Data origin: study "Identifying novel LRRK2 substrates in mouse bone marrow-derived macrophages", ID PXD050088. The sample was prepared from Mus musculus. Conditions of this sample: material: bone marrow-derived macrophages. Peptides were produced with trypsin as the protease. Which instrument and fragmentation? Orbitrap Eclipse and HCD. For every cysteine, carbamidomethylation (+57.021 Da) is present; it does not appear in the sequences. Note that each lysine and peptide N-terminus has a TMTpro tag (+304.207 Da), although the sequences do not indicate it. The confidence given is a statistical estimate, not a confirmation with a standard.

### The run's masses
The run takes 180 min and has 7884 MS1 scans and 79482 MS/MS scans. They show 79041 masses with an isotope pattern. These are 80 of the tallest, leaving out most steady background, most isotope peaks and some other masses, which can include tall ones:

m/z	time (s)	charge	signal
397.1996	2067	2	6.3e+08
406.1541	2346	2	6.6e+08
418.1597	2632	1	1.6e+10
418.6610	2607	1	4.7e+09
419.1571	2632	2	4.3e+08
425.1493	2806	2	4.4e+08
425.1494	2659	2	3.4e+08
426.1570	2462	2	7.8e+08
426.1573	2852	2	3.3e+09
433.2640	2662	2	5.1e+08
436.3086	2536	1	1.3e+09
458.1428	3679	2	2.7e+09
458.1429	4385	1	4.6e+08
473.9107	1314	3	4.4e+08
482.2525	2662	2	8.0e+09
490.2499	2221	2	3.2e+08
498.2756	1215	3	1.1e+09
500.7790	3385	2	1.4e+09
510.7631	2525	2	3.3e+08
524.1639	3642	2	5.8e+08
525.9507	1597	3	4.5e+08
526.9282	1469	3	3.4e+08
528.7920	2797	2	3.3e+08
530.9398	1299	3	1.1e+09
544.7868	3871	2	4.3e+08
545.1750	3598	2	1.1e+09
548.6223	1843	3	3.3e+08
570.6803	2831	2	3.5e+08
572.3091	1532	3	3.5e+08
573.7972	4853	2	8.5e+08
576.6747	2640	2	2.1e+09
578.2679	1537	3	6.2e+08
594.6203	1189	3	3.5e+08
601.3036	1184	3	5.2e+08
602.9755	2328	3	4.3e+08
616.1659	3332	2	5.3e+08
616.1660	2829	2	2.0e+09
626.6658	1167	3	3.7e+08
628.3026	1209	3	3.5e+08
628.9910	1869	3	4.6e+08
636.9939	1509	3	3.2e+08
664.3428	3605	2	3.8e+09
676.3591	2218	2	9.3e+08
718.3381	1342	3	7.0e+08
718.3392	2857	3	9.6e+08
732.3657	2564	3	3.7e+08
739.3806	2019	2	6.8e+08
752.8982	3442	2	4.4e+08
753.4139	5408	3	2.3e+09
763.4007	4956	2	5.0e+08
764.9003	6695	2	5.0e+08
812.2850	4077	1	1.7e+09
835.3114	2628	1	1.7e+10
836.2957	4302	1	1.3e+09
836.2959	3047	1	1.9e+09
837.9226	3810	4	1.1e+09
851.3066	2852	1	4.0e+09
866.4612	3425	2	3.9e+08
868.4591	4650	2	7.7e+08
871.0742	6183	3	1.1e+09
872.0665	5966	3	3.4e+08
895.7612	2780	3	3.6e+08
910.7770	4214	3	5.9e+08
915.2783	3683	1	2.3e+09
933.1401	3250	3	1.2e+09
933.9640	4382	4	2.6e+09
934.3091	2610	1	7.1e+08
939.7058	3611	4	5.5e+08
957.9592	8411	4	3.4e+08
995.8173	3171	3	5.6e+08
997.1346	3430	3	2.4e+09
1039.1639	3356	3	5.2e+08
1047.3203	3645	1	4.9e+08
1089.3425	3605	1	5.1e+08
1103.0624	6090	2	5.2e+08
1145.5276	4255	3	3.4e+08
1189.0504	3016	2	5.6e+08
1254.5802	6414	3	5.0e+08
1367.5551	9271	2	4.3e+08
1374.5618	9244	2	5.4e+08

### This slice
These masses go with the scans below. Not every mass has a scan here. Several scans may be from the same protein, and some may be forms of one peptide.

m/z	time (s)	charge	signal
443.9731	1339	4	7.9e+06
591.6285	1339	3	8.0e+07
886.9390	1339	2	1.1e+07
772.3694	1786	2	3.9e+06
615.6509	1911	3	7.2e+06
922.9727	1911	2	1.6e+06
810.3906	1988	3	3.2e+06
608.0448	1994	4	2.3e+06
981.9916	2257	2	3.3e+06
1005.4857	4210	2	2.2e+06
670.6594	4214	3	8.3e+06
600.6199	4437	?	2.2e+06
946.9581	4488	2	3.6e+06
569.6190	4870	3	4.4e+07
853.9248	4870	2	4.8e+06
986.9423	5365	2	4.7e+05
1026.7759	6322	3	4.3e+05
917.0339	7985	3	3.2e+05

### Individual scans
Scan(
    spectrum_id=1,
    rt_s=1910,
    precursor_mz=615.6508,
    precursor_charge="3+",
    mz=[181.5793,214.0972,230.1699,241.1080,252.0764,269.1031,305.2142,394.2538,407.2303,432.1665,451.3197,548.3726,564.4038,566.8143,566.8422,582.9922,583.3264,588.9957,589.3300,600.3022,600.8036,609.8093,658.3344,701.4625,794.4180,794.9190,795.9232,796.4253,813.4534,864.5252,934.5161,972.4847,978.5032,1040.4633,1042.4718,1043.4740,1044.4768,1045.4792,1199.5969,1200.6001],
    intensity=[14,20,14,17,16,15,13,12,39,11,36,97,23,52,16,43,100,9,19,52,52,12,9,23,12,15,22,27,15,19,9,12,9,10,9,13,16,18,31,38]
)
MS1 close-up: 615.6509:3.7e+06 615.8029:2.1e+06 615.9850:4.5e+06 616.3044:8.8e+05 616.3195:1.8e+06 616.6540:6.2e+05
Ranking:
1. S(ph)RPADSPSDPK	0.90
Source protein: Isoform 5 of Formin-1 (Fmn1, Q05860-5)
Fragment matches: intact tag (305.2142) | b5-H3PO4(2+) (407.2303) | y1 (451.3197) | y2 (548.3726) | parent-H3PO4(3+) (582.9922) | b9-H3PO4(2+) (600.3022) | y9-NH3(2+) (600.8036) | b5-H3PO4 (813.4534) | y6 (934.5161) | b9-H3PO4 (1199.5969) | y9-NH3 (1200.6001)

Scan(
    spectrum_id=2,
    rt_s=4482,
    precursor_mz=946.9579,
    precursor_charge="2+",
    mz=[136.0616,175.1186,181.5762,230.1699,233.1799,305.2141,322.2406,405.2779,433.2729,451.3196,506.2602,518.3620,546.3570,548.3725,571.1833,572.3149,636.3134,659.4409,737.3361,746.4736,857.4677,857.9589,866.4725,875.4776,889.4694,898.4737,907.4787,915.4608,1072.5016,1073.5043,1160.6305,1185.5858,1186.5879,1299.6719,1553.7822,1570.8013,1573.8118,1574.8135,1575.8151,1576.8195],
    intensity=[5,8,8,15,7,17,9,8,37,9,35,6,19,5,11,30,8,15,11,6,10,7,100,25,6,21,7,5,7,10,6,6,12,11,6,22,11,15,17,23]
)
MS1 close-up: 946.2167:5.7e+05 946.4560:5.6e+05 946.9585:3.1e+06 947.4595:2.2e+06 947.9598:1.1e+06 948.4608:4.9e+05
Ranking:
1. QILSQS(ph)TDSLNM(ox)R	0.65
2. QILSQST(ph)DSLNM(ox)R	0.30
Source protein: Rho guanine nucleotide exchange factor 2 (Arhgef2, Q60875)
Fragment matches (best match): y1 (175.1186) | intact tag (305.2141) | a1 (405.2779) | b1 (433.2729) | a2 (518.3620) | b2 (546.3570) | y5-CH4SO (572.3149) | y5 (636.3134) | b3 (659.4409) | b4 (746.4736)

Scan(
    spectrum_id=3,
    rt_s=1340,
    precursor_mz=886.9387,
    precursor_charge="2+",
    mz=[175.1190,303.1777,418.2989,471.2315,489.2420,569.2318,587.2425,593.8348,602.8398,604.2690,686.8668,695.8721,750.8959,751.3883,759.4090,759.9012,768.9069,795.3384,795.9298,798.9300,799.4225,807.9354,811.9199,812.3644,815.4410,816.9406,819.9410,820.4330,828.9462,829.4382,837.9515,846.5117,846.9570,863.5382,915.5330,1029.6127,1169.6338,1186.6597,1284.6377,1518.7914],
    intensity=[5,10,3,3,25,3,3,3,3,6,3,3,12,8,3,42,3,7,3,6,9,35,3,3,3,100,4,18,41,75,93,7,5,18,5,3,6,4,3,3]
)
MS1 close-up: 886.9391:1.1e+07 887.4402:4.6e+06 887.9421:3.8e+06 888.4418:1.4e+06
Ranking:
1. LSRANS(ph)RDGEAGR	0.95
Source protein: Rho guanine nucleotide exchange factor 2 (Arhgef2, Q60875)
Fragment matches: y1 (175.1190) | y3 (303.1777) | b1 (418.2989) | y5-H2O (471.2315) | y5 (489.2420) | y6-NH3 (587.2425) | b8-H3PO4(2+) (593.8348) | y6 (604.2690) | b10-H3PO4(2+) (686.8668) | b12-H3PO4(2+) (750.8959) | parent-H3PO4(2+) (837.9515) | b5 (846.5117) | b6-H3PO4 (915.5330) | b8-H3PO4 (1186.6597) | b8 (1284.6377)

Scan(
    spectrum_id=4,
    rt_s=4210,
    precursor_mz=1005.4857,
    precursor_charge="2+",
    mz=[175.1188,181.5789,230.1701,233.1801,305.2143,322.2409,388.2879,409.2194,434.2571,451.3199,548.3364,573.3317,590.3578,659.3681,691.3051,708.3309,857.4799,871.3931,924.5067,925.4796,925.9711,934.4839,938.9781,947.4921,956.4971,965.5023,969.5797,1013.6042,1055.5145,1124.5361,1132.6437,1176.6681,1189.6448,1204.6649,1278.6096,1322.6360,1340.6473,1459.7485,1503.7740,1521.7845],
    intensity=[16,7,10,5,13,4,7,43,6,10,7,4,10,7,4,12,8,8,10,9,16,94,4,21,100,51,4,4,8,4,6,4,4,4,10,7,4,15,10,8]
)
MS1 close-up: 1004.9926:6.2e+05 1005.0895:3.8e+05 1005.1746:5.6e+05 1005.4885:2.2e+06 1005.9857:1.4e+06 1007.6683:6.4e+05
Ranking:
1. ERPTS(ph)AIYPSDSFR	0.95
Source protein: Rho guanine nucleotide exchange factor 2 (Arhgef2, Q60875)
Fragment matches: y1 (175.1188) | intact tag (305.2143) | y3 (409.2194) | b1 (434.2571) | b2-NH3 (573.3317) | b2 (590.3578) | y6-NH3 (691.3051) | y6 (708.3309) | b5-H3PO4 (857.4799) | y7 (871.3931) | parent-H3PO4(2+) (956.4971) | y9 (1055.5145) | y10-H3PO4 (1124.5361) | b8-H3PO4 (1204.6649) | y12-H3PO4 (1322.6360) | b11-H3PO4 (1503.7740)

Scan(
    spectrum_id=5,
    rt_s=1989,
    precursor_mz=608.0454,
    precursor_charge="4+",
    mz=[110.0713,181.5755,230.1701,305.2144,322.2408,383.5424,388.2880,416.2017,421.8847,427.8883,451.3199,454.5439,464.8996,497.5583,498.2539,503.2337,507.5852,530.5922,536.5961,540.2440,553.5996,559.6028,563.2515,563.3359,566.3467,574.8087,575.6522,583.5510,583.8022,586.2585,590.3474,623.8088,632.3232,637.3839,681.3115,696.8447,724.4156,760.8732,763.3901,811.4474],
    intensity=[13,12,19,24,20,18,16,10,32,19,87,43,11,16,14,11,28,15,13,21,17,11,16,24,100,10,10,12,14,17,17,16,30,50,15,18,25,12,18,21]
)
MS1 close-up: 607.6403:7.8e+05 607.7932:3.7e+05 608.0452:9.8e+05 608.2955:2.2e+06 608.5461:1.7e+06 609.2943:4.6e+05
Ranking:
1. ERFARS(ph)DDEQSSADK	0.99
Source protein: Aryl hydrocarbon receptor nuclear translocator (Arnt, P53762)
Fragment matches: intact tag (305.2144) | b7(3+) (416.2017) | y1 (451.3199) | b8(3+) (454.5439) | b9(3+) (497.5583) | b10(3+) (540.2440) | y2 (566.3467) | b7-H3PO4(2+) (574.8087) | parent-H3PO4(4+) (583.5510) | parent-H3PO4(4+) iso1 (583.8022) | b8-H3PO4(2+) (632.3232) | y3 (637.3839) | b8(2+) (681.3115) | b9-H3PO4(2+) (696.8447) | y4 (724.4156) | b10-H3PO4(2+) (760.8732) | y5 (811.4474)

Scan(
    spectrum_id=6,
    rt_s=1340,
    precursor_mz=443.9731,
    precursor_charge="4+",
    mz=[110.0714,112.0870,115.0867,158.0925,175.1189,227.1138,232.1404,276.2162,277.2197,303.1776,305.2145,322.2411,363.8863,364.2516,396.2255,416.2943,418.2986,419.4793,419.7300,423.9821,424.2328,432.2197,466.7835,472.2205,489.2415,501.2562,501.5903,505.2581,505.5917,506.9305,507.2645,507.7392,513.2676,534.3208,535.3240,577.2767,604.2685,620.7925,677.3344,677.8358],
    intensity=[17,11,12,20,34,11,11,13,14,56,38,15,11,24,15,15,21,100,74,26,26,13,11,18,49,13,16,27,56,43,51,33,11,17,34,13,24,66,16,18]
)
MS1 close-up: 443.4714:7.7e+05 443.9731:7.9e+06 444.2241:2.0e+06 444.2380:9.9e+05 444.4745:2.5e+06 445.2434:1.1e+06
The same neutral mass as scan 3, in a different charge state and at about the same time. The peaks in common include scan 3's b1, y1, y3, y5 and y6.
Ranking:
1. LSRANS(ph)RDGEAGR	0.90
2. LS(ph)RANSRDGEAGR	0.05
Source protein: Rho guanine nucleotide exchange factor 2 (Arhgef2, Q60875)
Fragment matches (best match): imm R-NH3 (112.0870) | y1-NH3 (158.0925) | y1 (175.1189) | y2 (232.1404) | y3 (303.1776) | intact tag (305.2145) | b1 (418.2986) | parent-H3PO4(4+) (419.4793) | parent-H3PO4(4+) iso1 (419.7300) | y4 (432.2197) | y5 (489.2415) | y10-H3PO4(2+) (507.7392) | y6 (604.2685)

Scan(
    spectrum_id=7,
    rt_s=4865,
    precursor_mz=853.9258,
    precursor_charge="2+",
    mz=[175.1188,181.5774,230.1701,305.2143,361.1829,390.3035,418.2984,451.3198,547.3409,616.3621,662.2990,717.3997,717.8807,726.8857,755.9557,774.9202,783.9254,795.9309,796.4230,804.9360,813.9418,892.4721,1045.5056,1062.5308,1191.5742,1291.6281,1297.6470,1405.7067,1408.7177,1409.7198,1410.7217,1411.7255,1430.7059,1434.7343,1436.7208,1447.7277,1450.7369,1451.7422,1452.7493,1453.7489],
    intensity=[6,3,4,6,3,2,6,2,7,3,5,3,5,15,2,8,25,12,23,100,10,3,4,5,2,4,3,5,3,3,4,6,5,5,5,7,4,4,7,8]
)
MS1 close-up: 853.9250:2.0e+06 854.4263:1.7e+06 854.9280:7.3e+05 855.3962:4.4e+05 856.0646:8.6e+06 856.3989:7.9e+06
Ranking:
1. LES(ph)FESLRGER	0.98
Source protein: Rho guanine nucleotide exchange factor 2 (Arhgef2, Q60875)
Fragment matches: y1 (175.1188) | intact tag (305.2143) | y3 (361.1829) | a1 (390.3035) | b1 (418.2984) | b2 (547.3409) | b3-H3PO4 (616.3621) | y6 (717.3997) | b10-H3PO4(2+) (717.8807) | parent-H3PO4(2+) (804.9360) | b5-H3PO4 (892.4721) | y9-H3PO4 (1062.5308) | y10-H3PO4 (1191.5742)

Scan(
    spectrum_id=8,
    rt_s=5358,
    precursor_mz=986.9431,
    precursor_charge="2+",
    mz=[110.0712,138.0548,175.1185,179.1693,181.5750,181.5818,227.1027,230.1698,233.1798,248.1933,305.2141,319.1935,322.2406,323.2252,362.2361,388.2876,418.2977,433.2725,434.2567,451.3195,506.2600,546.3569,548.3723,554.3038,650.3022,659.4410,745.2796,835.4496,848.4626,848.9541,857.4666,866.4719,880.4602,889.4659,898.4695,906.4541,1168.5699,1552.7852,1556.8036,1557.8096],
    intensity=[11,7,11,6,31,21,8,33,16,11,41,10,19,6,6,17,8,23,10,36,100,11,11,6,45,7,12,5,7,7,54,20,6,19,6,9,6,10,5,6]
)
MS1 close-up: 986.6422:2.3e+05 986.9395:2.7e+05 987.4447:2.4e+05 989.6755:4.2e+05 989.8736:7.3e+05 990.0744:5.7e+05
Ranking:
1. QILS(ph)QSTDS(ph)LNM(ox)R	0.35
2. QILS(ph)QS(ph)TDSLNM(ox)R	0.25
3. QILS(ph)QST(ph)DSLNM(ox)R	0.15
4. QILSQS(ph)TDS(ph)LNM(ox)R	0.05
Source protein: Rho guanine nucleotide exchange factor 2 (Arhgef2, Q60875), if the peptide is right
Fragment matches (best match): y1 (175.1185) | intact tag (305.2141) | b1 (433.2725) | b2 (546.3569) | b3 (659.4410)

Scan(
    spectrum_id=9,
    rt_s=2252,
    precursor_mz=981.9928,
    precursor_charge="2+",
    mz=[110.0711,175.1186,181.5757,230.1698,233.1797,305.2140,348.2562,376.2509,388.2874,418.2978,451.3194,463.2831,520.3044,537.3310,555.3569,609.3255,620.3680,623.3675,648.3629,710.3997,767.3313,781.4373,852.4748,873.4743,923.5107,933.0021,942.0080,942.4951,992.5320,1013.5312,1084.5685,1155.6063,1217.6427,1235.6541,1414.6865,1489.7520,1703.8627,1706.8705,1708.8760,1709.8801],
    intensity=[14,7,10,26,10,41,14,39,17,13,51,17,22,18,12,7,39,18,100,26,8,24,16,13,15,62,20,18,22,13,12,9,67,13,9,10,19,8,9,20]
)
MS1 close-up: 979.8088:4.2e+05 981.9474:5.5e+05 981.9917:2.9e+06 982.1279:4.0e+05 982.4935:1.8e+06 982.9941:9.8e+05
Ranking:
1. ASGQPQS(ph)AAASGDK	0.99
Source protein: ADP-ribosylation factor GTPase-activating protein 1 (Arfgap1, Q9EPJ9)
Fragment matches: intact tag (305.2140) | a1 (348.2562) | b1 (376.2509) | y1 (451.3194) | b2 (463.2831) | b3 (520.3044) | y10-H3PO4(2+) (609.3255) | a4 (620.3680) | y3 (623.3675) | b4 (648.3629) | y4 (710.3997) | y5 (781.4373) | y6 (852.4748) | b6 (873.4743) | y7 (923.5107) | parent-H3PO4(2+) (933.0021) | b7-H3PO4 (942.4951) | y8-H3PO4 (992.5320) | b8-H3PO4 (1013.5312) | b9-H3PO4 (1084.5685) | b10-H3PO4 (1155.6063) | y10-H3PO4 (1217.6427) | b13-H3PO4 (1414.6865) | y13-H3PO4 (1489.7520)

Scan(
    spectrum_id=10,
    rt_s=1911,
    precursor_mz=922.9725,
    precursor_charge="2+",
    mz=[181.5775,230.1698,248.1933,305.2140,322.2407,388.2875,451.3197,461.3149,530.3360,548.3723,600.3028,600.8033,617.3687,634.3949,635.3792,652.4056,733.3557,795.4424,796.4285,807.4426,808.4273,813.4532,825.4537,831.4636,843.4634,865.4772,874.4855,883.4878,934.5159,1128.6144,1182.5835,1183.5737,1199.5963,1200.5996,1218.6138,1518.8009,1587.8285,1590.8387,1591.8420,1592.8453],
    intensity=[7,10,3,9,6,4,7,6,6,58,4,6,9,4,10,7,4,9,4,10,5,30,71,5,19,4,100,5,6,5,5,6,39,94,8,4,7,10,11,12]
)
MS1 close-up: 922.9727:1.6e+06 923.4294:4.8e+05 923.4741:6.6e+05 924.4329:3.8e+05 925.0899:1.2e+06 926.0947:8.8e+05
Same neutral mass as scan 1, in a different charge state and at about the same time. Shared peaks include scan 1's y1, y2 and y6.
Ranking:
1. S(ph)RPADSPSDPK	0.80
2. SRPADS(ph)PSDPK	0.05
Source protein: Isoform 5 of Formin-1 (Fmn1, Q05860-5)
Fragment matches (best match): intact tag (305.2140) | y1 (451.3197) | b2-H3PO4 (530.3360) | y2 (548.3723) | b9-H3PO4(2+) (600.3028) | y9-NH3(2+) (600.8033) | b5-H3PO4 (813.4532) | y6 (934.5159) | b9-H3PO4 (1199.5963) | y9-NH3 (1200.5996)

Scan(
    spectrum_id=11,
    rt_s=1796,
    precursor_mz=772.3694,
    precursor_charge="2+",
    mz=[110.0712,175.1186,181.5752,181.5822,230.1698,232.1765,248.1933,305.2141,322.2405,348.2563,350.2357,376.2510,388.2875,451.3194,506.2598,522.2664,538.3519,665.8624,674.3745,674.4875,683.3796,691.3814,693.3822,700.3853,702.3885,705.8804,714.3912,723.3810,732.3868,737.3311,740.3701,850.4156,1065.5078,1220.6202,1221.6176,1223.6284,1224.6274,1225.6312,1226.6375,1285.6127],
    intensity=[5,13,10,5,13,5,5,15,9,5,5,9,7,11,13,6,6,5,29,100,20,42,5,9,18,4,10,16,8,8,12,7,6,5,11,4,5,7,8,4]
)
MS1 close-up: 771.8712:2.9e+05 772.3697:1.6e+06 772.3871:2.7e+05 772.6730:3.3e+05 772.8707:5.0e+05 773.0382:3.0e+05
Ranking:
1. AGGM(ox)S(ph)DSSK	0.50
2. AGGM(ox)SDS(ph)SK	0.40
Source protein: Golgi-specific brefeldin A-resistance guanine nucleotide exchange factor 1 (Gbf1, Q6DFZ1)
Fragment matches (best match): intact tag (305.2141) | a1 (348.2563) | b1 (376.2510) | y1 (451.3194) | y2 (538.3519) | parent-H3PO4(2+) (723.3810) | parent-CH4SO(2+) (740.3701)

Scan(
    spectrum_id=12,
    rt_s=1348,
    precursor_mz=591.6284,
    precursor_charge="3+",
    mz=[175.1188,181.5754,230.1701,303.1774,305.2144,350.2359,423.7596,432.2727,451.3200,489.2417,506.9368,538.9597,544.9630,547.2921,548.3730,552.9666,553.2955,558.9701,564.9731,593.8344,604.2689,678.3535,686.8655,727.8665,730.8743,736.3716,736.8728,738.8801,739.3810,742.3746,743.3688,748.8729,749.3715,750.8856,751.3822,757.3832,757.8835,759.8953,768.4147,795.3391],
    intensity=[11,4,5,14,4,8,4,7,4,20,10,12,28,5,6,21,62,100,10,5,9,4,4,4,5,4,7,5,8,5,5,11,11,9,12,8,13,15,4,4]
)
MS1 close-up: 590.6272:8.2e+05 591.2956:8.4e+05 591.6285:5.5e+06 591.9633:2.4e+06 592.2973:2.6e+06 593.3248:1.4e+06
Same neutral mass as scan 6, at another charge and at about the same time. The peaks in common include scan 6's y1, y3, y5 and y6.
Ranking:
1. LSRANS(ph)RDGEAGR	0.75
2. LS(ph)RANSRDGEAGR	0.15
Source protein: Rho guanine nucleotide exchange factor 2 (Arhgef2, Q60875)
Fragment matches (best match): y1 (175.1188) | y3 (303.1774) | intact tag (305.2144) | b5(2+) (423.7596) | y5 (489.2417) | parent-H3PO4(3+) (558.9701) | b8-H3PO4(2+) (593.8344) | y6 (604.2689) | b10-H3PO4(2+) (686.8655)

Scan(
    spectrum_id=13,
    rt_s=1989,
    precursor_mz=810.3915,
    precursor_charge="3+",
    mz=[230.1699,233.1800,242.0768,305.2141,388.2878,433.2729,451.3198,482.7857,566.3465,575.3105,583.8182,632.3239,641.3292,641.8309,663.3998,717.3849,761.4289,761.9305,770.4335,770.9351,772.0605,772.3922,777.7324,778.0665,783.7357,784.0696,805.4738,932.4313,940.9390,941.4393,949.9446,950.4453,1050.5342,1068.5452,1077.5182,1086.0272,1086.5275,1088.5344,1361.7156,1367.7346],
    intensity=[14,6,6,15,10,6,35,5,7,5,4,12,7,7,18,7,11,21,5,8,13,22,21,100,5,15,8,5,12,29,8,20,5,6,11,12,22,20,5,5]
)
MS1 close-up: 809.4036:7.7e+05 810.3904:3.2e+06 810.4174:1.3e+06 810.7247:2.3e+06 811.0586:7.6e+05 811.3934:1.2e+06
Ranking:
1. ERFARSDDEQSS(ph)ADK	0.45
2. ERFARSDDEQS(ph)SADK	0.40
Source protein: Aryl hydrocarbon receptor nuclear translocator (Arnt, P53762)
Fragment matches (best match): intact tag (305.2141) | y1 (451.3198) | b5(2+) (482.7857) | y2 (566.3465) | b7(2+) (583.8182) | b8-H2O(2+) (632.3239) | b8(2+) (641.3292) | b8(2+) iso1 (641.8309) | parent-H3PO4(3+) (777.7324) | b14-H3PO4(2+) (940.9390) | y7-H3PO4 (1050.5342)

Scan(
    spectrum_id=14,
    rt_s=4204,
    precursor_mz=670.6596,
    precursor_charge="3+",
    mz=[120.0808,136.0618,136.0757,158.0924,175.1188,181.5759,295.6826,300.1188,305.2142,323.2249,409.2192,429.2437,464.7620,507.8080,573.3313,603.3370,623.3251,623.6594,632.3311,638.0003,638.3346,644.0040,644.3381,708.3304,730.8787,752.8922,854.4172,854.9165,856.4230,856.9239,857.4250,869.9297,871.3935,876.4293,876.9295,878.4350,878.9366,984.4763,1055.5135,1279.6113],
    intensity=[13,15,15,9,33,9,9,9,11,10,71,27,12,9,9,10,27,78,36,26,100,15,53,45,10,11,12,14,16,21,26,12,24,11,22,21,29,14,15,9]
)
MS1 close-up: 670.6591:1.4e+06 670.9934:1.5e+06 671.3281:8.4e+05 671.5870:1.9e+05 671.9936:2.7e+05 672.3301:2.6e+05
Same neutral mass as scan 4, in a different charge state and at about the same time. Shared peaks include that scan's y1, y3, y6, y7 and y9.
Ranking:
1. ERPTS(ph)AIYPSDSFR	0.85
2. ERPT(ph)SAIYPSDSFR	0.15
Source protein: Rho guanine nucleotide exchange factor 2 (Arhgef2, Q60875)
Fragment matches (best match): imm F (120.0808) | imm Y (136.0757) | y1-NH3 (158.0924) | y1 (175.1188) | b2(2+) (295.6826) | int PSD (300.1188) | intact tag (305.2142) | y3 (409.2192) | b5-H3PO4(2+) (429.2437) | b6-H3PO4(2+) (464.7620) | b2-NH3 (573.3313) | parent-H3PO4(3+) (638.0003) | y6 (708.3304) | y7 (871.3935) | y8 (984.4763) | y9 (1055.5135)

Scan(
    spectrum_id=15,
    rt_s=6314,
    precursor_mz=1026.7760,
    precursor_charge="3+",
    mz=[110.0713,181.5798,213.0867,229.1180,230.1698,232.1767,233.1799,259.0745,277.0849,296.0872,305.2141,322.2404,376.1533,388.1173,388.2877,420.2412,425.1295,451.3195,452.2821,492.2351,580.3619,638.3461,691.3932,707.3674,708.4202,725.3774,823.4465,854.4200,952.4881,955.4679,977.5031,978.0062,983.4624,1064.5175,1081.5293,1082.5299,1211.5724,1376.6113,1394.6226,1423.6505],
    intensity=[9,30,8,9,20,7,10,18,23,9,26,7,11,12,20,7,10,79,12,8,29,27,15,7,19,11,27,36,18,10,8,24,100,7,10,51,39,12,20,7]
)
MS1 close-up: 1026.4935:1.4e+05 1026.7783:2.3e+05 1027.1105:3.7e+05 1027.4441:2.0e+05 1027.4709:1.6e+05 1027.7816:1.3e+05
Ranking:
1. FGESEEVEM(ox)EVES(ph)DEEDQEK	0.99
Source protein: Splicing factor 3A subunit 1 (Sf3a1, Q8K4Z5)
Fragment matches: int EV (229.1180) | int EM(ox)-H2O (259.0745) | int EM(ox) (277.0849) | intact tag (305.2141) | int VEM(ox) (376.1533) | y1 (451.3195) | b1 (452.2821) | y2 (580.3619) | b3 (638.3461) | y3-NH3 (691.3932) | b4-H2O (707.3674) | y3 (708.4202) | b4 (725.3774) | y4 (823.4465) | b5 (854.4200) | y5 (952.4881) | a6 (955.4679) | b6 (983.4624) | b7-H2O (1064.5175) | y6 (1081.5293) | b7 (1082.5299) | b8 (1211.5724) | y9-H3PO4 (1394.6226) | b10-CH4SO (1423.6505)

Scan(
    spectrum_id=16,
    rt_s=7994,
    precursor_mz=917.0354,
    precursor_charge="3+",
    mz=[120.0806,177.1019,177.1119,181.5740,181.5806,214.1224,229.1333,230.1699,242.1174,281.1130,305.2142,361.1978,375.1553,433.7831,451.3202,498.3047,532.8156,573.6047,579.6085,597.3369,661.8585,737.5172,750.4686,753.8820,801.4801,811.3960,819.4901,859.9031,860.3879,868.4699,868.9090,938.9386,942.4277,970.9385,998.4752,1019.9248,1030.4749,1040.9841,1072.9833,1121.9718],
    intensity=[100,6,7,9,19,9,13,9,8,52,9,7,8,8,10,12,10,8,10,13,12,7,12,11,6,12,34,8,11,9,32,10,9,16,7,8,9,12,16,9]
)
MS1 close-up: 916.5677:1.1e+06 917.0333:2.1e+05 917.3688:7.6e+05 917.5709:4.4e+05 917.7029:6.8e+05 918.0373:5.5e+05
Ranking: none found

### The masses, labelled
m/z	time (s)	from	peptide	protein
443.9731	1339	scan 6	LSRANS(ph)RDGEAGR (site uncertain)	Arhgef2
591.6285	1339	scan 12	LSRANS(ph)RDGEAGR (site uncertain)	Arhgef2
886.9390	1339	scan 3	LSRANS(ph)RDGEAGR	Arhgef2
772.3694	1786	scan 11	AGGM(ox)S(ph)DSSK (site uncertain)	Gbf1
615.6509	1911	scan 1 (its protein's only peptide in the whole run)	S(ph)RPADSPSDPK	Fmn1 (rests on one peptide)
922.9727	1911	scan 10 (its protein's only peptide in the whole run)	S(ph)RPADSPSDPK (site uncertain)	Fmn1 (rests on one peptide)
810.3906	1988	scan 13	ERFARSDDEQSS(ph)ADK (site uncertain)	Arnt
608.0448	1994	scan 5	ERFARS(ph)DDEQSSADK	Arnt
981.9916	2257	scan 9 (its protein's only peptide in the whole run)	ASGQPQS(ph)AAASGDK	Arfgap1 (rests on one peptide)
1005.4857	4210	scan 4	ERPTS(ph)AIYPSDSFR	Arhgef2
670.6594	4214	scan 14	ERPTS(ph)AIYPSDSFR (site uncertain)	Arhgef2
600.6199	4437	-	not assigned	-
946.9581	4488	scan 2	QILSQS(ph)TDSLNM(ox)R (site uncertain)	Arhgef2
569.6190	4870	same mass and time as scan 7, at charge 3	LES(ph)FESLRGER	Arhgef2
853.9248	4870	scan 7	LES(ph)FESLRGER	Arhgef2
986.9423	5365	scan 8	QILS(ph)QSTDS(ph)LNM(ox)R (only a guess)	Arhgef2, if the peptide is right
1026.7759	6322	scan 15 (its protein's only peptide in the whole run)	FGESEEVEM(ox)EVES(ph)DEEDQEK	Sf3a1 (rests on one peptide)
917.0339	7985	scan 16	not assigned	-

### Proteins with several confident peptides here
- Scans 2, 3, 4, 6, 7, 12 and 14: 4 peptides of Rho guanine nucleotide exchange factor 2 (Arhgef2, Q60875). These scans cover residues 118-131, 169-181, 644-654 and 776-788 of its 985 residues. Scan 8 may belong here too.